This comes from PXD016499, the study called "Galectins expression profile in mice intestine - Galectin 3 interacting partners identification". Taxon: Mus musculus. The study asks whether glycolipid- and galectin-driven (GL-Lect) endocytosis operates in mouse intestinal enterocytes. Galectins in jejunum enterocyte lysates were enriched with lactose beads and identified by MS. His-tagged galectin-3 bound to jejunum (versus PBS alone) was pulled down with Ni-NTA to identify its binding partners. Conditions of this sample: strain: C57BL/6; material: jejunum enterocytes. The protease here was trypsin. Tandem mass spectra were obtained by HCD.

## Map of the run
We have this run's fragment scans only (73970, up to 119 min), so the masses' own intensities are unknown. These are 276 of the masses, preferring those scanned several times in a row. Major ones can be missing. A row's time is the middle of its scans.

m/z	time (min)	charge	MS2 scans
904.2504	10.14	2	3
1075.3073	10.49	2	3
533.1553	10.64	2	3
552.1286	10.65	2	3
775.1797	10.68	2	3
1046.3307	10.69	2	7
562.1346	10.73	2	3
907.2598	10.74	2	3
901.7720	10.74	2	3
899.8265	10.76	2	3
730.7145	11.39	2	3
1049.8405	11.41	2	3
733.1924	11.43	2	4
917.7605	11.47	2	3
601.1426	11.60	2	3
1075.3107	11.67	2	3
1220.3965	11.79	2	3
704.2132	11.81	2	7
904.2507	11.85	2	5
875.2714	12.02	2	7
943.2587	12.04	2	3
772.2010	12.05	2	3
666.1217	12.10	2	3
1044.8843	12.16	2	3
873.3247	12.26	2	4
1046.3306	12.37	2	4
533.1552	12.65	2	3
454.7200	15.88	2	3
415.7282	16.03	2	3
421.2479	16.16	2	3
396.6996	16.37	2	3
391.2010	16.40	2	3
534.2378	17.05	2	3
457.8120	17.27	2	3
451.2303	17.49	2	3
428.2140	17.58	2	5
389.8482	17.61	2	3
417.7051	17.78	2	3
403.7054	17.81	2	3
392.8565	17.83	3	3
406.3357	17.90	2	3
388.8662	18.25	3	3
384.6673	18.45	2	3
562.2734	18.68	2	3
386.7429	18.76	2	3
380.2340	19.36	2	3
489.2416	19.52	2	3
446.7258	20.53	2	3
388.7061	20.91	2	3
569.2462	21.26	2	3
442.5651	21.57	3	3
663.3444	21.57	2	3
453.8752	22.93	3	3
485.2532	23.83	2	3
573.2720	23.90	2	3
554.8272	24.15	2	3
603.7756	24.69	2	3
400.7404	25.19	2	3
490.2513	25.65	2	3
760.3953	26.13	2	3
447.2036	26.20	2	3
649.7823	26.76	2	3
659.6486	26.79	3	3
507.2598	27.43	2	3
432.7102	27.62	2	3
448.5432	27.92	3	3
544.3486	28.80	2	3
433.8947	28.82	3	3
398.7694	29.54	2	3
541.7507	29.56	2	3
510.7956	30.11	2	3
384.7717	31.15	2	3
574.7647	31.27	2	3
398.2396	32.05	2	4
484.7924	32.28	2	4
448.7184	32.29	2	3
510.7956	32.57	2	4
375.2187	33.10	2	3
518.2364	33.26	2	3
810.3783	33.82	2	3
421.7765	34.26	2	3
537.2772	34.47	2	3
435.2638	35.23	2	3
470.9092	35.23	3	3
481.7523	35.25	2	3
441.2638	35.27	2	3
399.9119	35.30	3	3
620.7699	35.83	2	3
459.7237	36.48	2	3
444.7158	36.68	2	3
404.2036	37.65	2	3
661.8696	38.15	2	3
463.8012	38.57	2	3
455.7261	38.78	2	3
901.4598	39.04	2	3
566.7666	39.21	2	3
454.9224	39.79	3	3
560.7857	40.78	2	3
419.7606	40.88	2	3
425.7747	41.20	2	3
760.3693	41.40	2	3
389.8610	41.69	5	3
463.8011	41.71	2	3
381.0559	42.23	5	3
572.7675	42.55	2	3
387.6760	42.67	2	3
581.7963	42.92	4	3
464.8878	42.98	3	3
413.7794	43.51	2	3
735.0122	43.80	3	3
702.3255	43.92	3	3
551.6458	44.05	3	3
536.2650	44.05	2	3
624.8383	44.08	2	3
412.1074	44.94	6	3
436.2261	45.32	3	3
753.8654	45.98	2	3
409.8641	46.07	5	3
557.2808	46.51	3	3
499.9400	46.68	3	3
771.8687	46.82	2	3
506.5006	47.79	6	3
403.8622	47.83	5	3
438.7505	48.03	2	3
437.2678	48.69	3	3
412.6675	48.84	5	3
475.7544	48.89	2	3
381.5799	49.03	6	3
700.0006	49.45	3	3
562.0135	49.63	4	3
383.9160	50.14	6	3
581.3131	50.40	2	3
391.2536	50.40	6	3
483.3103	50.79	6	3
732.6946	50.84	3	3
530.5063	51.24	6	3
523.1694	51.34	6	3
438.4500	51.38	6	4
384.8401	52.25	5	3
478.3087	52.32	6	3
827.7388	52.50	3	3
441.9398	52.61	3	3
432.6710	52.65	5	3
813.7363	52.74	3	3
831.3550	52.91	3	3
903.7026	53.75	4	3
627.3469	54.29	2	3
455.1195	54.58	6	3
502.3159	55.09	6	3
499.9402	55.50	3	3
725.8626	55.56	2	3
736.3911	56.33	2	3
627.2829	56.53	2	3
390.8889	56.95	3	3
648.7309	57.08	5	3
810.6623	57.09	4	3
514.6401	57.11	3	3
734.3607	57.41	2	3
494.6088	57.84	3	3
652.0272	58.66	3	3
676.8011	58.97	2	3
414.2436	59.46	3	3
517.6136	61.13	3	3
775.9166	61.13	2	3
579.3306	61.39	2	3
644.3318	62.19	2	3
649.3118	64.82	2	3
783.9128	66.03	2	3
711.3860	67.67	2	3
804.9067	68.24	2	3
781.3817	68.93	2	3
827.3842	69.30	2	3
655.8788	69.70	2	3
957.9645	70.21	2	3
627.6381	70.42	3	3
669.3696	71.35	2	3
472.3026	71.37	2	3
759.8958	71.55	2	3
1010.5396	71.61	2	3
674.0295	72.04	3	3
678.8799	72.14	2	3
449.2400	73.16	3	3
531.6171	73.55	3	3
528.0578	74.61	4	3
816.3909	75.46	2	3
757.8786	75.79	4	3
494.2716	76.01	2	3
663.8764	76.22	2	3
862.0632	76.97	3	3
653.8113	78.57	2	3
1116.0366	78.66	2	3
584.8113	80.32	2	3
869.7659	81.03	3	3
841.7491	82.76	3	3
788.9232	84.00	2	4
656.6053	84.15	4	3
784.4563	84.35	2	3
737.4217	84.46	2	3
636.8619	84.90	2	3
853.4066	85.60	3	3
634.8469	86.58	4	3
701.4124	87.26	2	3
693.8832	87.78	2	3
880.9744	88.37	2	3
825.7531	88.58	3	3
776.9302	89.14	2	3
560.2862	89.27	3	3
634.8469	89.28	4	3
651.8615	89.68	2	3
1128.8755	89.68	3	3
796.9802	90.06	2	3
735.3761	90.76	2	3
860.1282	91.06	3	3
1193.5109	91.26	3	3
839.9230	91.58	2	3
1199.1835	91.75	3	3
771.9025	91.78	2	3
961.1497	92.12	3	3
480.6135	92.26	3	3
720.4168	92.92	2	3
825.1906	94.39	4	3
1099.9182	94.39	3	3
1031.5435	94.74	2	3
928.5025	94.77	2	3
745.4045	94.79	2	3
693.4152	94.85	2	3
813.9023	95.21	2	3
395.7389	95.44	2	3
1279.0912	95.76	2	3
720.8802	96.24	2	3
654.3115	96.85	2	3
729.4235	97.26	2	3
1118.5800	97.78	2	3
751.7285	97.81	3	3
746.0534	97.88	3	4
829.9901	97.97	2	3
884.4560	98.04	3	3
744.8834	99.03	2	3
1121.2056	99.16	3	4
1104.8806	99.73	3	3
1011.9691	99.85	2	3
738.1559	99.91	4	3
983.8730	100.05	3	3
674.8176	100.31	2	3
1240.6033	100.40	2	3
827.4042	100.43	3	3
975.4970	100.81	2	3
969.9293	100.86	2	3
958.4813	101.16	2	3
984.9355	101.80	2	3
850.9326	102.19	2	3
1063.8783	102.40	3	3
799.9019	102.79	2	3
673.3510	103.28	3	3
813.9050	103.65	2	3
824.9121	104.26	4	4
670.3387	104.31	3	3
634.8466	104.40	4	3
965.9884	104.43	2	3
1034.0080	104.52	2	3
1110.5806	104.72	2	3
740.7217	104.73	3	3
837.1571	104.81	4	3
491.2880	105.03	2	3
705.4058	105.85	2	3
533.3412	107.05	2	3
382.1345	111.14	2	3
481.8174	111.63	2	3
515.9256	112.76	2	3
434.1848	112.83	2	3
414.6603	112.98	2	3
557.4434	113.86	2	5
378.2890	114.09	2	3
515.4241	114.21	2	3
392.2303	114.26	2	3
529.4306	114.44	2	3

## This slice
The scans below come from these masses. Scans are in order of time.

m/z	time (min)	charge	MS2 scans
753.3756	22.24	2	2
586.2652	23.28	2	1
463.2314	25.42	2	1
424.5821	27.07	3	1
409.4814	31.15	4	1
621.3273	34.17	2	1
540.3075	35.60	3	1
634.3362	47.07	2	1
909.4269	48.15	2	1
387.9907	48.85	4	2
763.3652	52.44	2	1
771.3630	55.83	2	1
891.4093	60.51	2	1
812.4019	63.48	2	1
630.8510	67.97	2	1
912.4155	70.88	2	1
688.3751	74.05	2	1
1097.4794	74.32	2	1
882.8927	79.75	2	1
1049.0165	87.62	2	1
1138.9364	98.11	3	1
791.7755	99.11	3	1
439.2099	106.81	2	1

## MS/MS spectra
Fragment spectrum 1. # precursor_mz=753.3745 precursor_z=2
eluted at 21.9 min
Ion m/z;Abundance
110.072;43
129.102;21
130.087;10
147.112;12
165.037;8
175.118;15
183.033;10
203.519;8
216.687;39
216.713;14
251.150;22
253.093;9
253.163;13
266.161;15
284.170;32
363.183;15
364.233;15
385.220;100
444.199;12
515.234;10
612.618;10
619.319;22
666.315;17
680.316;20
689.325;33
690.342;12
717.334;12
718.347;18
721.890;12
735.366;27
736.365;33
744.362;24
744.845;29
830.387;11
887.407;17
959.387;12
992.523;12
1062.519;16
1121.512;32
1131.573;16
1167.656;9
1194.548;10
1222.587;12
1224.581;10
Hits:
#1 IRDPHGPFAAC(+57.02)HK	0.99
Peak labels:
| m/z | ion |
|---|---|
| 110.072 | imm. H |
| 129.102 | y1-18 |
| 130.087 | y1-17 |
| 147.112 | y1 |
| 253.163 | b2-17 |
| 266.161 | y2-18 |
| 284.170 | y2 |
| 385.220 | b3 |
| 444.199 | y3 |
| 515.234 | y4 |
| 619.319 | b5 |
| 680.316 | b12(2+) |
| 744.362 | precursor-18(2+) |
| 744.845 | precursor-17(2+) |
| 830.387 | y7 |
| 887.407 | y8 |
| 1062.519 | b10 |
| 1121.512 | y10 |
| 1222.587 | b11 |

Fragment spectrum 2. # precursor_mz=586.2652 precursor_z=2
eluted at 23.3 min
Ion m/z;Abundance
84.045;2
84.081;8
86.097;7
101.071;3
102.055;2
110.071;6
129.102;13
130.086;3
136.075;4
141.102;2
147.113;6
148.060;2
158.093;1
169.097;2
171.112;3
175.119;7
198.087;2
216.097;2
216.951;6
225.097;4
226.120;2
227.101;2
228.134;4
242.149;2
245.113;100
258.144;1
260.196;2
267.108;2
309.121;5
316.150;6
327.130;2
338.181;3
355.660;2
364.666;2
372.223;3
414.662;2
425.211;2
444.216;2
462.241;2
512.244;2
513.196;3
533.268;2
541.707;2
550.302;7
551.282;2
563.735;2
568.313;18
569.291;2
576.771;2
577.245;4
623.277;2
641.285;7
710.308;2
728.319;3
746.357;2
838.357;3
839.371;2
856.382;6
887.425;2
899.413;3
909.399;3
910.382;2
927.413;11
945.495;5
Hits:
#1 HSLSSESQAPE	0.99
Peak labels:
| m/z | ion |
|---|---|
| 84.045 | imm. E-18 |
| 86.097 | imm. L/I |
| 101.071 | imm. Q |
| 102.055 | imm. E |
| 110.071 | imm. H |
| 141.102 | internal AP-28 |
| 148.060 | y1 |
| 169.097 | internal AP |
| 198.087 | internal SQ-18 |
| 216.097 | internal SQ |
| 225.097 | b2 |
| 227.101 | y2-18 |
| 245.113 | y2 |
| 316.150 | y3 |
| 338.181 | b3 |
| 355.660 | b7-18(2+) |
| 364.666 | b7(2+) |
| 425.211 | b4 |
| 512.244 | b5 |
| 623.277 | b6-18 |
| 641.285 | b6 |
| 710.308 | b7-18 |
| 728.319 | b7 |
| 838.357 | b8-18 |
| 856.382 | b8 |
| 909.399 | b9-18 |
| 910.382 | b9-17 |
| 927.413 | b9 |

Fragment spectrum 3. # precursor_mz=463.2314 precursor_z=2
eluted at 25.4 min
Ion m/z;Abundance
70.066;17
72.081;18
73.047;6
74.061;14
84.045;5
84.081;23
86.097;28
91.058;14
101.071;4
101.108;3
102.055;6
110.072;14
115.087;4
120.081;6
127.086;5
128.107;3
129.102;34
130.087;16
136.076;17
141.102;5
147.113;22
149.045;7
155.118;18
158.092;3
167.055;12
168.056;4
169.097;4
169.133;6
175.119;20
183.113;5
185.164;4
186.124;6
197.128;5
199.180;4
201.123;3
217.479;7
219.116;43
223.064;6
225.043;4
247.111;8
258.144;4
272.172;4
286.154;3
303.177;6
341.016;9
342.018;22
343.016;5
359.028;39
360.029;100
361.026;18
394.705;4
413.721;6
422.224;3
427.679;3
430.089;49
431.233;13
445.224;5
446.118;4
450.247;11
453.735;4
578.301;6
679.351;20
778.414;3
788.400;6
Hits:
#1 M(+15.99)VTQFQR	0.99
Peak labels:
| m/z | ion |
|---|---|
| 72.081 | imm. V |
| 74.061 | imm. T |
| 84.045 | imm. Q-17 |
| 101.071 | imm. Q |
| 120.081 | imm. F |
| 158.092 | y1-17 |
| 175.119 | y1 |
| 183.113 | b2-64 |
| 219.116 | a2 |
| 247.111 | b2 |
| 286.154 | y2-17 |
| 303.177 | y2 |
| 431.233 | precursor-64(2+) |
| 450.247 | y3 |
| 578.301 | y4 |
| 679.351 | y5 |
| 778.414 | y6 |

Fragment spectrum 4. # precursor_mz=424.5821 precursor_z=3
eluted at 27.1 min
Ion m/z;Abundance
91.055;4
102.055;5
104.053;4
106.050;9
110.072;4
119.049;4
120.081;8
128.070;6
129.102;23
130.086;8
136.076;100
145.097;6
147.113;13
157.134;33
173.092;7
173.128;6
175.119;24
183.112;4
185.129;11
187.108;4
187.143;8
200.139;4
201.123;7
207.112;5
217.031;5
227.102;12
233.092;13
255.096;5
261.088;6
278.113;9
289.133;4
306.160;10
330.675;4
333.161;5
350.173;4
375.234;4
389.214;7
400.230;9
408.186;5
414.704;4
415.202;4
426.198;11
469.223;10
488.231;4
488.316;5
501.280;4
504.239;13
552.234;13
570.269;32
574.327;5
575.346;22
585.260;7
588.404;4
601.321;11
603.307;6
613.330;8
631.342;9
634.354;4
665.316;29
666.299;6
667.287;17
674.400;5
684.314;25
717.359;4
Hits: no peptide assigned

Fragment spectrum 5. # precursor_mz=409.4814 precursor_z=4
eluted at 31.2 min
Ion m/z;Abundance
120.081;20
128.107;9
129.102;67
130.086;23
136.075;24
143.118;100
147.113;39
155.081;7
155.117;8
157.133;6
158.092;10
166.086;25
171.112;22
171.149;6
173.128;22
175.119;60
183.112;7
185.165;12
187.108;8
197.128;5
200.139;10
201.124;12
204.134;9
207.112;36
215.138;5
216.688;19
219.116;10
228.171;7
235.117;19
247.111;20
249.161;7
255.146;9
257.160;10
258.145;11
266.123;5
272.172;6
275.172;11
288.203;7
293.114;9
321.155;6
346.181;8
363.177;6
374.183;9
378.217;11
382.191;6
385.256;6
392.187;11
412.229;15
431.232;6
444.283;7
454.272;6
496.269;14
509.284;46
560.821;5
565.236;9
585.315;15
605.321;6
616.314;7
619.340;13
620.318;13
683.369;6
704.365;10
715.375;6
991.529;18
Hits:
#1 GLVM(+15.99)VKPGSIQPHQK	0.99
Peak labels:
| m/z | ion |
|---|---|
| 129.102 | y1-18 |
| 130.086 | y1-17 |
| 143.118 | a2 |
| 147.113 | y1 |
| 171.112 | b2 |
| 255.146 | y4(2+) |
| 257.160 | y2-18 |
| 258.145 | y2-17 |
| 275.172 | y2 |
| 346.181 | internal VM(+15.99)V |
| 363.177 | internal QPH |
| 412.229 | y3 |
| 496.269 | y9(2+) |
| 509.284 | y4 |
| 620.318 | y5-17 |
| 683.369 | y12(2+) |
| 991.529 | y9 |

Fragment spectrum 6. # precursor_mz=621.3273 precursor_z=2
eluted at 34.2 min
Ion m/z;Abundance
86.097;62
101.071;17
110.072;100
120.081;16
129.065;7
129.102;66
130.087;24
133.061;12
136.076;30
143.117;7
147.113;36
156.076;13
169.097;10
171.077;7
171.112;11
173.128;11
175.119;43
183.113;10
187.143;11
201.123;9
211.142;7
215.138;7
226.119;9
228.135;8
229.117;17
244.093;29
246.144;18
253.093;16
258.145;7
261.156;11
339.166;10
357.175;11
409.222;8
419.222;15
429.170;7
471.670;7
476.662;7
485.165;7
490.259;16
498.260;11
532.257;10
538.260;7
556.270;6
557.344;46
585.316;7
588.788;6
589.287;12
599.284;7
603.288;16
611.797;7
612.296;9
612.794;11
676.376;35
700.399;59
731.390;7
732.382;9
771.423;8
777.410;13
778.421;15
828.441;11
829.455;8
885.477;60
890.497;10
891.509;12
Hits:
#1 LDQGGAPLAGTNK	0.99
Peak labels:
| m/z | ion |
|---|---|
| 86.097 | imm. L/I |
| 101.071 | imm. Q |
| 129.102 | y1-18 |
| 130.087 | y1-17 |
| 147.113 | y1 |
| 201.123 | a2 |
| 226.119 | internal GAP |
| 229.117 | b2 |
| 261.156 | y2 |
| 339.166 | b3-18 |
| 357.175 | b3 |
| 419.222 | y4 |
| 490.259 | y5 |
| 498.260 | y11-18(2+) |
| 556.270 | y12-17(2+) |
| 700.399 | y7 |
| 771.423 | y8 |
| 828.441 | y9 |
| 885.477 | y10 |

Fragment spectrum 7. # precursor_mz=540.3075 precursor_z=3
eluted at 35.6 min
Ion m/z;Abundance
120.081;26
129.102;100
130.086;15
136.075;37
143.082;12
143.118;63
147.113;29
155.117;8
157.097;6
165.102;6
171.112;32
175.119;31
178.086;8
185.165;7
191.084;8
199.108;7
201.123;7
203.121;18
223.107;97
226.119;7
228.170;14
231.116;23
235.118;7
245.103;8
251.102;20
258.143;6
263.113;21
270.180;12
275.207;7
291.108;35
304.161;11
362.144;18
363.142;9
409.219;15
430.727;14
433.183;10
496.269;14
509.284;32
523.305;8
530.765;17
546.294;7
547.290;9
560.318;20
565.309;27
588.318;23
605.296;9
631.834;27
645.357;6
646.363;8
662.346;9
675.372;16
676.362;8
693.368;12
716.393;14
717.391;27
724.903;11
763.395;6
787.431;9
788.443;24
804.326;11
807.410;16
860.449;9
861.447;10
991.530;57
Against scan 5, the neutral mass is about 16.00 Da lighter. The peaks in common include that scan's b2, y1, y4, y9 and y9(2+). Moved by the same mass, divided by the ion's charge: scan 5's y12(2+) to 675.372.
Hits:
#1 GLVMVKPGSIQPHQK	0.90
Peak labels:
| m/z | ion |
|---|---|
| 129.102 | y1-18 |
| 130.086 | y1-17 |
| 143.118 | a2 |
| 147.113 | y1 |
| 171.112 | b2 |
| 258.143 | y2-17 |
| 270.180 | b3 |
| 496.269 | y9(2+) |
| 509.284 | y4 |
| 560.318 | y10(2+) |
| 675.372 | y12(2+) |
| 716.393 | y13-17(2+) |
| 724.903 | y13(2+) |
| 991.530 | y9 |

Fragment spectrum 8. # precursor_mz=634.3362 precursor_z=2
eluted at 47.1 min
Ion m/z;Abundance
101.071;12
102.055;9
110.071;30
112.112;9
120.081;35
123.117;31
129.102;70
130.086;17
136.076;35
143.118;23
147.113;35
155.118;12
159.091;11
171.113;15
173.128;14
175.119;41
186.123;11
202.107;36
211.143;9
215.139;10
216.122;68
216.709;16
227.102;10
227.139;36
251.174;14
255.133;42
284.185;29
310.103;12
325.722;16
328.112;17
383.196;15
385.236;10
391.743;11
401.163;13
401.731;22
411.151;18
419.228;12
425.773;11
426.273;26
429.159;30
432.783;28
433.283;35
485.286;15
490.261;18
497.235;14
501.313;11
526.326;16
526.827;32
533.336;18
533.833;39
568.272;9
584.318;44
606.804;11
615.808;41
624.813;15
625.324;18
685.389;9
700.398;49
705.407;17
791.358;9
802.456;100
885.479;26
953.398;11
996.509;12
Relative to scan 6, this peptide measures about 26.02 Da heavier. Shared peaks include scan 6's y1, y4, y5, y7 and y10. Moved by the same mass: scan 6's b2 to 255.133, b3 to 383.196.
Hits:
#1 (+26.02)-LDQGGAPLAGTNK	0.85
Peak labels:
| m/z | ion |
|---|---|
| 101.071 | imm. Q |
| 112.112 | a1 |
| 129.102 | y1-18 |
| 130.086 | y1-17 |
| 147.113 | y1 |
| 227.139 | a2 |
| 255.133 | b2 |
| 383.196 | b3 |
| 419.228 | y4 |
| 490.261 | y5 |
| 497.235 | b5 |
| 568.272 | b6 |
| 625.324 | precursor-18(2+) |
| 700.398 | y7 |
| 885.479 | y10 |
| 996.509 | y11-17 |

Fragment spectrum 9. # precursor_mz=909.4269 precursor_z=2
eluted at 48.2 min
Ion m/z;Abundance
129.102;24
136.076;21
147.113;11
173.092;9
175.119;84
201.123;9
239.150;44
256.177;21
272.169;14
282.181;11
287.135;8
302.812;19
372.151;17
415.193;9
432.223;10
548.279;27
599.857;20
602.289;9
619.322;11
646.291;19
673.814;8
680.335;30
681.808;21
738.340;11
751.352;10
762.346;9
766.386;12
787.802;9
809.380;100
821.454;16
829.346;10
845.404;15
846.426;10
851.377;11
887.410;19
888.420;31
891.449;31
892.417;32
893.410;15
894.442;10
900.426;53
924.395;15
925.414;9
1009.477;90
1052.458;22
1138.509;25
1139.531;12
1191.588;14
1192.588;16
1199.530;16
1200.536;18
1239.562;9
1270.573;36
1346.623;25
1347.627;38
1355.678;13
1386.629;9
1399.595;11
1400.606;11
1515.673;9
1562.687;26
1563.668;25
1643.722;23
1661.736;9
Hits:
#1 VRYEAFQDETFQER	0.99
Peak labels:
| m/z | ion |
|---|---|
| 136.076 | imm. Y |
| 175.119 | y1 |
| 239.150 | b2-17 |
| 256.177 | b2 |
| 287.135 | y2-17 |
| 415.193 | y3-17 |
| 432.223 | y3 |
| 548.279 | b4 |
| 602.289 | b5-17 |
| 619.322 | b5 |
| 680.335 | y5 |
| 766.386 | b6 |
| 809.380 | y6 |
| 851.377 | y13-17(2+) |
| 894.442 | b7 |
| 900.426 | precursor-18(2+) |
| 924.395 | y7 |
| 1009.477 | b8 |
| 1052.458 | y8 |
| 1138.509 | b9 |
| 1199.530 | y9 |
| 1200.536 | y9 isotope |
| 1239.562 | b10 |
| 1270.573 | y10 |
| 1386.629 | b11 |
| 1399.595 | y11 |
| 1400.606 | y11 isotope |
| 1562.687 | y12 |
| 1643.722 | b13 |

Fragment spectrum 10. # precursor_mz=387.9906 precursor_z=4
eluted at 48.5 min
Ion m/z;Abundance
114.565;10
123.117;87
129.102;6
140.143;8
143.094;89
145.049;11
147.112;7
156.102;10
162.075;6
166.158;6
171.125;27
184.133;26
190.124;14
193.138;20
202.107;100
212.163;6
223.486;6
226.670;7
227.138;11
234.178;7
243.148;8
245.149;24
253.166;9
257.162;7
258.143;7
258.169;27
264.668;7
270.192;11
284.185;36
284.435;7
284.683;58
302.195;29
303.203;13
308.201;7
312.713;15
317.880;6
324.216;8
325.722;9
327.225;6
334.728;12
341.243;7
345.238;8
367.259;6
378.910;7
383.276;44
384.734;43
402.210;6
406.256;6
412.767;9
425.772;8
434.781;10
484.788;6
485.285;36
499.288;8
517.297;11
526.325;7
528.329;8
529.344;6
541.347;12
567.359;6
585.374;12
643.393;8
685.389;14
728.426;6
Hits:
#1 IQVITAPPVIIEQK	0.60
Peak labels:
| m/z | ion |
|---|---|
| 129.102 | y1-18 |
| 147.112 | y1 |
| 257.162 | y2-18 |
| 258.143 | y2-17 |
| 499.288 | y4-18 |
| 517.297 | y4 |

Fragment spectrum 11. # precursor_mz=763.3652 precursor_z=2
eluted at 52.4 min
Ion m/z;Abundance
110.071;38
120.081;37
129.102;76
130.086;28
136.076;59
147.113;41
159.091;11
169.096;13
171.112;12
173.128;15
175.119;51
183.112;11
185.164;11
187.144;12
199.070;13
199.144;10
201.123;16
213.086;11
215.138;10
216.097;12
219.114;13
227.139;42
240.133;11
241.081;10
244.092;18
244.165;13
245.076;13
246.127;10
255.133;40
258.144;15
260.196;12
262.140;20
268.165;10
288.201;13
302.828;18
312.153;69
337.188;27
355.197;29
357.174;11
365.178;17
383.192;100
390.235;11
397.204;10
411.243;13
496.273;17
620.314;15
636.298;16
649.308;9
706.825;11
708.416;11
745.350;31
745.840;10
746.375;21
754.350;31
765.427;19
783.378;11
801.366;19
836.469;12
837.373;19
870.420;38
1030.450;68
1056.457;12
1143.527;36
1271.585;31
Hits:
#1 (+26.02)-LDGALC(+57.02)SYTEKDK	0.85
Peak labels:
| m/z | ion |
|---|---|
| 129.102 | y1-18 |
| 130.086 | y1-17 |
| 136.076 | imm. Y |
| 147.113 | y1 |
| 227.139 | a2 |
| 240.133 | internal EK-18 |
| 244.092 | internal DGA |
| 255.133 | b2 |
| 258.144 | internal EK |
| 262.140 | y2 |
| 312.153 | b3 |
| 355.197 | a4 |
| 357.174 | internal DGAL |
| 365.178 | b4-18 |
| 383.192 | b4 |
| 390.235 | y3 |
| 496.273 | b5 |
| 620.314 | y5 |
| 636.298 | y11(2+) |
| 754.350 | precursor-18(2+) |
| 783.378 | y6 |
| 870.420 | y7 |
| 1030.450 | y8 |
| 1143.527 | y9 |
| 1271.585 | y11 |

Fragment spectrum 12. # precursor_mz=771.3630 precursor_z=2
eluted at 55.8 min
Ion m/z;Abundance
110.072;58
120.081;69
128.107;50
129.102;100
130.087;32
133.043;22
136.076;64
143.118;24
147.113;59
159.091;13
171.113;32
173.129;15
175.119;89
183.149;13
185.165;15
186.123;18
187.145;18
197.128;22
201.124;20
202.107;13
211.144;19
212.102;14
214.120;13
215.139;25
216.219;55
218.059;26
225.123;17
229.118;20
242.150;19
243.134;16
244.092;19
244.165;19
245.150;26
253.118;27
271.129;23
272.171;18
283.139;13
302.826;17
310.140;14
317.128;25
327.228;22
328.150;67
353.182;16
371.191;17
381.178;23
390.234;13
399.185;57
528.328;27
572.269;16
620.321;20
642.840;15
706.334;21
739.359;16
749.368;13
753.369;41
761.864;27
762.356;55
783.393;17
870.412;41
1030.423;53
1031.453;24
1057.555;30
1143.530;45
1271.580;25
Relative to scan 11, the neutral mass is about 16.00 Da heavier. The peaks in common include scan 11's y1, y3, y5, y6, y7, y9 and y11. Shifted by that mass: scan 11's b2 to 271.129, b3 to 328.150, b4 to 399.185.
Hits:
#1 (+42.01)-LDGALC(+57.02)SYTEKDK	0.85
Peak labels:
| m/z | ion |
|---|---|
| 128.107 | a1 |
| 129.102 | y1-18 |
| 130.087 | y1-17 |
| 133.043 | imm. C(cam) |
| 136.076 | imm. Y |
| 147.113 | y1 |
| 242.150 | internal GAL |
| 243.134 | a2 |
| 244.092 | internal DGA |
| 253.118 | b2-18 |
| 271.129 | b2 |
| 310.140 | b3-18 |
| 328.150 | b3 |
| 371.191 | a4 |
| 381.178 | b4-18 |
| 390.234 | y3 |
| 399.185 | b4 |
| 572.269 | y9(2+) |
| 620.321 | y5 |
| 762.356 | precursor-18(2+) |
| 783.393 | y6 |
| 870.412 | y7 |
| 1143.530 | y9 |
| 1271.580 | y11 |

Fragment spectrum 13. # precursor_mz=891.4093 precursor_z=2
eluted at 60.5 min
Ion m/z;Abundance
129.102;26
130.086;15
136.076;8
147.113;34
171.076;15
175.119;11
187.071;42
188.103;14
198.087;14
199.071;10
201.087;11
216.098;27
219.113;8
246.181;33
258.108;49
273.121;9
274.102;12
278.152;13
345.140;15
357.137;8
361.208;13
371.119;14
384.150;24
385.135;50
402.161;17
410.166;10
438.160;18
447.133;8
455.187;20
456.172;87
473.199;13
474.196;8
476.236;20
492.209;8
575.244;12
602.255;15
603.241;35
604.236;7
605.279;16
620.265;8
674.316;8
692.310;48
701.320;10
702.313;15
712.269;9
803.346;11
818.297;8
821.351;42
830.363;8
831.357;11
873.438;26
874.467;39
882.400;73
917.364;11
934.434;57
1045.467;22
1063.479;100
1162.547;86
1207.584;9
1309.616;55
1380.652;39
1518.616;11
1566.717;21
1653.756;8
Hits:
#1 QSGEAFVELESEDDVK	0.99
Peak labels:
| m/z | ion |
|---|---|
| 129.102 | y1-18 |
| 130.086 | y1-17 |
| 147.113 | y1 |
| 187.071 | internal GE |
| 188.103 | a2 |
| 198.087 | b2-18 |
| 199.071 | b2-17 |
| 201.087 | internal EA |
| 216.098 | b2 |
| 219.113 | internal AF |
| 246.181 | y2 |
| 258.108 | internal GEA |
| 273.121 | b3 |
| 274.102 | internal SGE |
| 345.140 | internal SGEA |
| 361.208 | y3 |
| 384.150 | b4-18 |
| 385.135 | b4-17 |
| 402.161 | b4 |
| 447.133 | internal SEDD |
| 455.187 | b5-18 |
| 456.172 | b5-17 |
| 473.199 | b5 |
| 476.236 | y4 |
| 602.255 | b6-18 |
| 603.241 | b6-17 |
| 605.279 | y5 |
| 620.265 | b6 |
| 692.310 | y6 |
| 701.320 | b7-18 |
| 702.313 | b7-17 |
| 803.346 | y7-18 |
| 821.351 | y7 |
| 830.363 | b8-18 |
| 831.357 | b8-17 |
| 882.400 | precursor-18(2+) |
| 934.434 | y8 |
| 1045.467 | y9-18 |
| 1063.479 | y9 |
| 1162.547 | y10 |
| 1309.616 | y11 |
| 1380.652 | y12 |
| 1518.616 | b14-18 |
| 1566.717 | y14 |
| 1653.756 | y15 |

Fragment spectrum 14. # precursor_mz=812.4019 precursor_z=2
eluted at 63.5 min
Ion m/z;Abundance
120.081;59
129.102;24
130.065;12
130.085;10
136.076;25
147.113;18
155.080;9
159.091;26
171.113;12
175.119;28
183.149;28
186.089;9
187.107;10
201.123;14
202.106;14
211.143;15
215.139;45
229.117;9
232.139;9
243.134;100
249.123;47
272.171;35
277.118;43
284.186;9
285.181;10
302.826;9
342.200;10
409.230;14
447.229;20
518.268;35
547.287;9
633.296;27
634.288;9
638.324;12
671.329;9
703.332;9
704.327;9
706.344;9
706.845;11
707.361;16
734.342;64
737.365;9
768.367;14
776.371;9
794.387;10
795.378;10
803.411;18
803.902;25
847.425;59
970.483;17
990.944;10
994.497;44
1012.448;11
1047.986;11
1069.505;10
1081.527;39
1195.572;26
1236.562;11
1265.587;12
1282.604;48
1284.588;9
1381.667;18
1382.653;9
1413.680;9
Hits:
#1 LEVSNSFLTDASQGR	0.99
Peak labels:
| m/z | ion |
|---|---|
| 120.081 | imm. F |
| 175.119 | y1 |
| 186.089 | internal QG |
| 187.107 | internal VS |
| 201.123 | internal EV-28 |
| 215.139 | a2 |
| 229.117 | internal EV |
| 232.139 | y2 |
| 243.134 | b2 |
| 342.200 | b3 |
| 447.229 | y4 |
| 518.268 | y5 |
| 633.296 | y6 |
| 734.342 | y7 |
| 847.425 | y8 |
| 994.497 | y9 |
| 1081.527 | y10 |
| 1195.572 | y11 |
| 1265.587 | y12-17 |
| 1282.604 | y12 |
| 1381.667 | y13 |

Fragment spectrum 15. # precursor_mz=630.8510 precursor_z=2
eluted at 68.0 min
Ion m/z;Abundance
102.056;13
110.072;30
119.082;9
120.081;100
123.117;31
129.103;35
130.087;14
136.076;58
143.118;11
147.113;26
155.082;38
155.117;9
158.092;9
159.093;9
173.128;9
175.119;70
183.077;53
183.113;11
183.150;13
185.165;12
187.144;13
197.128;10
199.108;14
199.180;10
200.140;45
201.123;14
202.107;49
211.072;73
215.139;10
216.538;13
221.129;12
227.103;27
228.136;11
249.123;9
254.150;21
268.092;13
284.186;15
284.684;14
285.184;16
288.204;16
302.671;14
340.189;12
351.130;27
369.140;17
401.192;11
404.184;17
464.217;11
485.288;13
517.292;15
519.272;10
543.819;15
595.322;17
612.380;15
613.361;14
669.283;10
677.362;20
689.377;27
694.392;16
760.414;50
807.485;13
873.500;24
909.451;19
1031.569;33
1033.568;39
Hits:
#1 NIPEIVAVYSR	0.98
Peak labels:
| m/z | ion |
|---|---|
| 102.056 | imm. E |
| 136.076 | imm. Y |
| 158.092 | y1-17 |
| 175.119 | y1 |
| 200.140 | a2 |
| 228.136 | b2 |
| 340.189 | internal IPE |
| 517.292 | y9(2+) |
| 595.322 | y5 |
| 677.362 | y6-17 |
| 694.392 | y6 |
| 807.485 | y7 |
| 1033.568 | y9 |

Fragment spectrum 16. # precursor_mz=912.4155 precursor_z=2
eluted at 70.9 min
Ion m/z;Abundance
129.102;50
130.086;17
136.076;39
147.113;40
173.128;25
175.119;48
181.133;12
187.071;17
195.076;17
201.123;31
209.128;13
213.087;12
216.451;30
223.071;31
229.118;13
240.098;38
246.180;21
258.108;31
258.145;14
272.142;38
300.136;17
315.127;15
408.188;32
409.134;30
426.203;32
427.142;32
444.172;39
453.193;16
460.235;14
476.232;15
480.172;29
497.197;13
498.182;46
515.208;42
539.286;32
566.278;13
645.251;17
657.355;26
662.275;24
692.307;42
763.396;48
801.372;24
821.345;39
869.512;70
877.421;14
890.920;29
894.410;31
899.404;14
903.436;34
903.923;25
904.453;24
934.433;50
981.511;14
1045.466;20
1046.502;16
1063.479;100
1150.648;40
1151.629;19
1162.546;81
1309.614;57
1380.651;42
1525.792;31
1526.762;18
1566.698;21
Against scan 13, the neutral mass is about 42.01 Da heavier. The peaks in common include scan 13's y6, y7, y8, y9, y10, y11, y12 and y14. Moved by the same mass: scan 13's b2 to 258.108, b3 to 315.127, b4 to 444.172, b5 to 515.208, b6 to 662.275.
Hits:
#1 (+42.01)-QSGEAFVELESEDDVK	0.75
Peak labels:
| m/z | ion |
|---|---|
| 129.102 | y1-18 |
| 130.086 | y1-17 |
| 147.113 | y1 |
| 187.071 | internal GE |
| 201.123 | internal VE-28 |
| 229.118 | internal VE |
| 240.098 | b2-18 |
| 246.180 | y2 |
| 258.108 | b2 |
| 315.127 | b3 |
| 427.142 | b4-17 |
| 444.172 | b4 |
| 476.232 | y4 |
| 497.197 | b5-18 |
| 498.182 | b5-17 |
| 515.208 | b5 |
| 645.251 | b6-17 |
| 662.275 | b6 |
| 692.307 | y6 |
| 821.345 | y7 |
| 934.433 | y8 |
| 1045.466 | y9-18 |
| 1063.479 | y9 |
| 1162.546 | y10 |
| 1309.614 | y11 |
| 1380.651 | y12 |
| 1566.698 | y14 |

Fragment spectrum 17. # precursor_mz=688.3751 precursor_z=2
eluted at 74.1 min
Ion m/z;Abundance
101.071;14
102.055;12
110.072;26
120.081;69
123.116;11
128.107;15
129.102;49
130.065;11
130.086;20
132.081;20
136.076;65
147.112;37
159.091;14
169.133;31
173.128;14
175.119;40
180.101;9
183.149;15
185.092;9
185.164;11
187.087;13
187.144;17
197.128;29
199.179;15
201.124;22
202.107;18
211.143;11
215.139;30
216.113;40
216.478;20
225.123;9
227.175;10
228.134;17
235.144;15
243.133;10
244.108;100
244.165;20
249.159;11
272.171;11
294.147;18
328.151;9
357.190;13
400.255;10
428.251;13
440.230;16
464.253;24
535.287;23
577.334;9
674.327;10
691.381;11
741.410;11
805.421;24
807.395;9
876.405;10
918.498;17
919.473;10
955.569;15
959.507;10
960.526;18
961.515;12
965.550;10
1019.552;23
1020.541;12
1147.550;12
Hits:
#1 GWLTINNIGIM(+15.99)K	0.99
Peak labels:
| m/z | ion |
|---|---|
| 129.102 | y1-18 |
| 130.086 | y1-17 |
| 147.112 | y1 |
| 159.091 | imm. W |
| 216.113 | a2 |
| 244.108 | b2 |
| 294.147 | y2 |
| 357.190 | b3 |
| 400.255 | y4-64 |
| 440.230 | b4-18 |
| 464.253 | y4 |
| 577.334 | y5 |
| 691.381 | y6 |
| 805.421 | y7 |
| 918.498 | y8 |
| 1019.552 | y9 |

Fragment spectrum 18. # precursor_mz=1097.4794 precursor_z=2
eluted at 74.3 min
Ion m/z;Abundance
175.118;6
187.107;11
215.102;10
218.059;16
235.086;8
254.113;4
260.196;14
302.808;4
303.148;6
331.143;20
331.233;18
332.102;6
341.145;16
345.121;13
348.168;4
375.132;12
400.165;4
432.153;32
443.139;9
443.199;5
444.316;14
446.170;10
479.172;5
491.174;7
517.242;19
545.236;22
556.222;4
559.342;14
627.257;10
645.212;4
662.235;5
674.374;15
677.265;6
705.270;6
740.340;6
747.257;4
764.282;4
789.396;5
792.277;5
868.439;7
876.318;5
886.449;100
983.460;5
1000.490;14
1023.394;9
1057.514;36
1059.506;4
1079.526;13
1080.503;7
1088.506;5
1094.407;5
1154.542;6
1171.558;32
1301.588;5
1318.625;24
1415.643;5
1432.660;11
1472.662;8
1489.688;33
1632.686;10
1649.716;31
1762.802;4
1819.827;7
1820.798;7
Hits:
#1 DVC(+57.02)GLC(+57.02)GNFNGNPDDDLALK	0.99
Peak labels:
| m/z | ion |
|---|---|
| 187.107 | a2 |
| 215.102 | b2 |
| 218.059 | internal C(+57.02)G |
| 260.196 | y2 |
| 331.143 | internal C(+57.02)GL |
| 331.233 | y3 |
| 332.102 | internal C(+57.02)GN |
| 375.132 | b3 |
| 432.153 | b4 |
| 443.139 | internal PDDD |
| 444.316 | y4 |
| 479.172 | internal C(+57.02)GNF |
| 491.174 | internal C(+57.02)GLC(+57.02) |
| 517.242 | a5 |
| 545.236 | b5 |
| 556.222 | internal PDDDL |
| 559.342 | y5 |
| 627.257 | internal PDDDLA |
| 674.374 | y6 |
| 705.270 | b6 |
| 789.396 | y7 |
| 868.439 | y8-18 |
| 886.449 | y8 |
| 983.460 | y9-17 |
| 1000.490 | y9 |
| 1023.394 | b9 |
| 1057.514 | y10 |
| 1171.558 | y11 |
| 1301.588 | y12-17 |
| 1318.625 | y12 |
| 1415.643 | y13-17 |
| 1432.660 | y13 |
| 1472.662 | y14-17 |
| 1489.688 | y14 |
| 1632.686 | y15-17 |
| 1649.716 | y15 |
| 1762.802 | y16 |
| 1819.827 | y17 |

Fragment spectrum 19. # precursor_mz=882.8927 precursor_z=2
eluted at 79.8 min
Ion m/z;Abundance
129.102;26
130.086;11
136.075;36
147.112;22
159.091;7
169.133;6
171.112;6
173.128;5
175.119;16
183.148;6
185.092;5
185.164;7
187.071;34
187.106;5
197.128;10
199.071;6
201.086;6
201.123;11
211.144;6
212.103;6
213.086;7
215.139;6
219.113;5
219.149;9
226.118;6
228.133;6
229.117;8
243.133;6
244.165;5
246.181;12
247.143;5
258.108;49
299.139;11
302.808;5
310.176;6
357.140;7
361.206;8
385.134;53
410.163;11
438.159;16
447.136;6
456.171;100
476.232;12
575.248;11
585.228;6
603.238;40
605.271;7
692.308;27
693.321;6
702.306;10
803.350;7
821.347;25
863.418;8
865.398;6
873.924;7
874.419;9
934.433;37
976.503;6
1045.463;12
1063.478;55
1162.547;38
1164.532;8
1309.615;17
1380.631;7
Compared with scan 13, this peptide measures about 17.03 Da lighter. Recurring here: that scan's y4, y5, y6, y7, y8, y9, y10 and y11. Shifted by that mass: that scan's b2 to 199.071, b4 to 385.134, b5 to 456.171, b6 to 603.238.
Hits:
#1 (-17.03)-QSGEAFVELESEDDVK	0.99
Peak labels:
| m/z | ion |
|---|---|
| 129.102 | y1-18 |
| 130.086 | y1-17 |
| 147.112 | y1 |
| 187.071 | internal GE |
| 199.071 | b2 |
| 201.086 | internal EA |
| 201.123 | internal VE-28 |
| 215.139 | internal EL-28 |
| 219.113 | internal AF |
| 219.149 | internal FV-28 |
| 229.117 | internal VE |
| 243.133 | internal EL |
| 246.181 | y2 |
| 247.143 | internal FV |
| 258.108 | internal GEA |
| 357.140 | a4 |
| 361.206 | y3 |
| 385.134 | b4 |
| 438.159 | b5-18 |
| 447.136 | internal SEDD |
| 456.171 | b5 |
| 476.232 | y4 |
| 575.248 | a6 |
| 585.228 | b6-18 |
| 603.238 | b6 |
| 605.271 | y5 |
| 692.308 | y6 |
| 702.306 | b7 |
| 821.347 | y7 |
| 934.433 | y8 |
| 1045.463 | y9-18 |
| 1063.478 | y9 |
| 1162.547 | y10 |
| 1309.615 | y11 |

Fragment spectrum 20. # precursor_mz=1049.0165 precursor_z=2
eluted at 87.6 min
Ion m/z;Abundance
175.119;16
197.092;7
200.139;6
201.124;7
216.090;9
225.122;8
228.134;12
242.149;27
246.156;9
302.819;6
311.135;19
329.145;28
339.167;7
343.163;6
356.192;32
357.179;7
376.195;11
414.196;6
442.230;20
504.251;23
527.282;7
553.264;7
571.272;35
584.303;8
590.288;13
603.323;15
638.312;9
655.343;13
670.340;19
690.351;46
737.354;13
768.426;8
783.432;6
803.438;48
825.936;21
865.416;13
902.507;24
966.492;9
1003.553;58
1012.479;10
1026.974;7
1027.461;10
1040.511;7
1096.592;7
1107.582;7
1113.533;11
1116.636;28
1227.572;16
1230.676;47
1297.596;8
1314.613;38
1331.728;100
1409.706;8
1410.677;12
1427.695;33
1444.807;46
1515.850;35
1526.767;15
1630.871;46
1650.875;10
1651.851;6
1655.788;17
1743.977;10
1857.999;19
Hits:
#1 (+42.01)-ATNIEVLSNTFQFTNEAR	0.80
Peak labels:
| m/z | ion |
|---|---|
| 175.119 | y1 |
| 197.092 | b2-18 |
| 246.156 | y2 |
| 311.135 | b3-18 |
| 329.145 | b3 |
| 339.167 | internal NIE-18 |
| 357.179 | internal NIE |
| 442.230 | b4 |
| 553.264 | b5-18 |
| 571.272 | b5 |
| 590.288 | y5 |
| 670.340 | b6 |
| 737.354 | y6 |
| 783.432 | b7 |
| 865.416 | y7 |
| 966.492 | b9-18 |
| 1012.479 | y8 |
| 1040.511 | precursor-17(2+) |
| 1113.533 | y9 |
| 1227.572 | y10 |
| 1297.596 | y11-17 |
| 1314.613 | y11 |
| 1410.677 | y12-17 |
| 1427.695 | y12 |
| 1526.767 | y13 |
| 1655.788 | y14 |

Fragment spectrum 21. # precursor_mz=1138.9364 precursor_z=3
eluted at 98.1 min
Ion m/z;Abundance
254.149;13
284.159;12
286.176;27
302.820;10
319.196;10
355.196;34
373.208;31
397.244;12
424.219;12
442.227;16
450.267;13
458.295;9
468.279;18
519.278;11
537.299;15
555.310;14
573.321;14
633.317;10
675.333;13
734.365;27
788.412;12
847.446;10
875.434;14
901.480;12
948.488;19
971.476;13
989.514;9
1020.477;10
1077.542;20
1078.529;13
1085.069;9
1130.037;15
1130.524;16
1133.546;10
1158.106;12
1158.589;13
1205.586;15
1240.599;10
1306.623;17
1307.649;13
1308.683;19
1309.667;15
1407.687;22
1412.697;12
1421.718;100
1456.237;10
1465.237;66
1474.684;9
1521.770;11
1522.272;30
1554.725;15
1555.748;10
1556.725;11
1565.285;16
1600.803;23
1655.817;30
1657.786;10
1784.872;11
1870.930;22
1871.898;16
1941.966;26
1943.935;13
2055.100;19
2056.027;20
Hits:
#1 TLASLSPETSLFIIASKTFTTQETITNAETAK	0.99
Peak labels:
| m/z | ion |
|---|---|
| 286.176 | b3 |
| 319.196 | y3 |
| 355.196 | b4-18 |
| 373.208 | b4 |
| 468.279 | b5-18 |
| 519.278 | y5 |
| 555.310 | b6-18 |
| 573.321 | b6 |
| 633.317 | y6 |
| 675.333 | internal PETSLF |
| 734.365 | y7 |
| 847.446 | y8 |
| 948.488 | y9 |
| 971.476 | y18(2+) |
| 1077.542 | y10 |
| 1158.106 | y21(2+) |
| 1205.586 | y11 |
| 1306.623 | y12 |
| 1308.683 | y24(2+) |
| 1407.687 | y13 |
| 1421.718 | y26(2+) |
| 1456.237 | y27-18(2+) |
| 1465.237 | y27(2+) |
| 1521.770 | y28(2+) |
| 1522.272 | y28(2+) isotope |
| 1565.285 | y29(2+) |
| 1600.803 | y30(2+) |
| 1655.817 | y15 |
| 1870.930 | y17 |
| 1941.966 | y18 |
| 2055.100 | y19 |

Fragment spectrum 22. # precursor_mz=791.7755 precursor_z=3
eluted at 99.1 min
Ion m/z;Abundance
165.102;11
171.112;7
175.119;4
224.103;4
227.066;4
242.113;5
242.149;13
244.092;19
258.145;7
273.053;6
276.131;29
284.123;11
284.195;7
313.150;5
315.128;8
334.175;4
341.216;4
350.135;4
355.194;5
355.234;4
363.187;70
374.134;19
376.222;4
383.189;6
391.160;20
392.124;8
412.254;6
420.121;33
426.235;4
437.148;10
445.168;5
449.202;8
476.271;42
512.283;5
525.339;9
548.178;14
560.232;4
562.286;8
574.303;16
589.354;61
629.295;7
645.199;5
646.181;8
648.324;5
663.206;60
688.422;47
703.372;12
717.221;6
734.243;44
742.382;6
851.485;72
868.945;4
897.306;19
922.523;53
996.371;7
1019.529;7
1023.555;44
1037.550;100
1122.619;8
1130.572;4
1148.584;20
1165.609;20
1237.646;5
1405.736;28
Hits:
#1 AVLQLLGTTAPADVPALLHWMR	0.99
Peak labels:
| m/z | ion |
|---|---|
| 171.112 | b2 |
| 175.119 | y1 |
| 284.195 | b3 |
| 412.254 | b4 |
| 512.283 | y8(2+) |
| 525.339 | b5 |
| 629.295 | y4 |
| 703.372 | y12(2+) |
| 742.382 | y5 |
| 1023.555 | y8 |
| 1122.619 | y9 |
| 1237.646 | y10 |
| 1405.736 | y12 |

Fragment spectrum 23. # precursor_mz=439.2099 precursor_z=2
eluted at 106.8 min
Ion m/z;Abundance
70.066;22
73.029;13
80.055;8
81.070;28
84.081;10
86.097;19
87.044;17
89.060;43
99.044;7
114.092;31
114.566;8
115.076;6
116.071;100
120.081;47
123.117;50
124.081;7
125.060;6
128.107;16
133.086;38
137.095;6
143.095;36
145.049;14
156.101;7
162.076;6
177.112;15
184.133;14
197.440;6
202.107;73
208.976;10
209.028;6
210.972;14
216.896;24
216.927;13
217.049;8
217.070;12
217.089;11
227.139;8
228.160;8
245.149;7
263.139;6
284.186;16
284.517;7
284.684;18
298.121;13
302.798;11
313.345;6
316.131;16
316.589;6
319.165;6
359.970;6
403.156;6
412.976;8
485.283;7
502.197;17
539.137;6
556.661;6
Hits:
#1 (+42.01)-IC(+57.02)EGLFP	0.85
Peak labels:
| m/z | ion |
|---|---|
| 70.066 | imm. P |
| 86.097 | imm. L/I |
| 116.071 | y1 |
| 120.081 | imm. F |
| 128.107 | a1 |
| 156.101 | b1 |
| 263.139 | y2 |
| 298.121 | b2-18 |
| 316.131 | b2 |
| 502.197 | b4 |

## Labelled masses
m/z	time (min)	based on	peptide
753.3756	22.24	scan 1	IRDPHGPFAAC(+57.02)HK
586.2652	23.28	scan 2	HSLSSESQAPE
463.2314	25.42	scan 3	M(+15.99)VTQFQR
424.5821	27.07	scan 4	unknown
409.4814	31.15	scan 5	GLVM(+15.99)VKPGSIQPHQK
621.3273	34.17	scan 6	LDQGGAPLAGTNK
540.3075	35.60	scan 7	GLVMVKPGSIQPHQK
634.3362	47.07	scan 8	(+26.02)-LDQGGAPLAGTNK
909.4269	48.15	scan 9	VRYEAFQDETFQER
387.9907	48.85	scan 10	IQVITAPPVIIEQK (uncertain)
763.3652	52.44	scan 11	(+26.02)-LDGALC(+57.02)SYTEKDK
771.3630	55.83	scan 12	(+42.01)-LDGALC(+57.02)SYTEKDK
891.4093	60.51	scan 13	QSGEAFVELESEDDVK
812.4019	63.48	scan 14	LEVSNSFLTDASQGR
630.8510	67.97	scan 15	NIPEIVAVYSR
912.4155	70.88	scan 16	(+42.01)-QSGEAFVELESEDDVK (uncertain)
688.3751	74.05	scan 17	GWLTINNIGIM(+15.99)K
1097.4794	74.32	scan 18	DVC(+57.02)GLC(+57.02)GNFNGNPDDDLALK
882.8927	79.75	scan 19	(-17.03)-QSGEAFVELESEDDVK
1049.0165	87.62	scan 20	(+42.01)-ATNIEVLSNTFQFTNEAR (uncertain)
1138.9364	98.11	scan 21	TLASLSPETSLFIIASKTFTTQETITNAETAK
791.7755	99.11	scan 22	AVLQLLGTTAPADVPALLHWMR
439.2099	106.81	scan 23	(+42.01)-IC(+57.02)EGLFP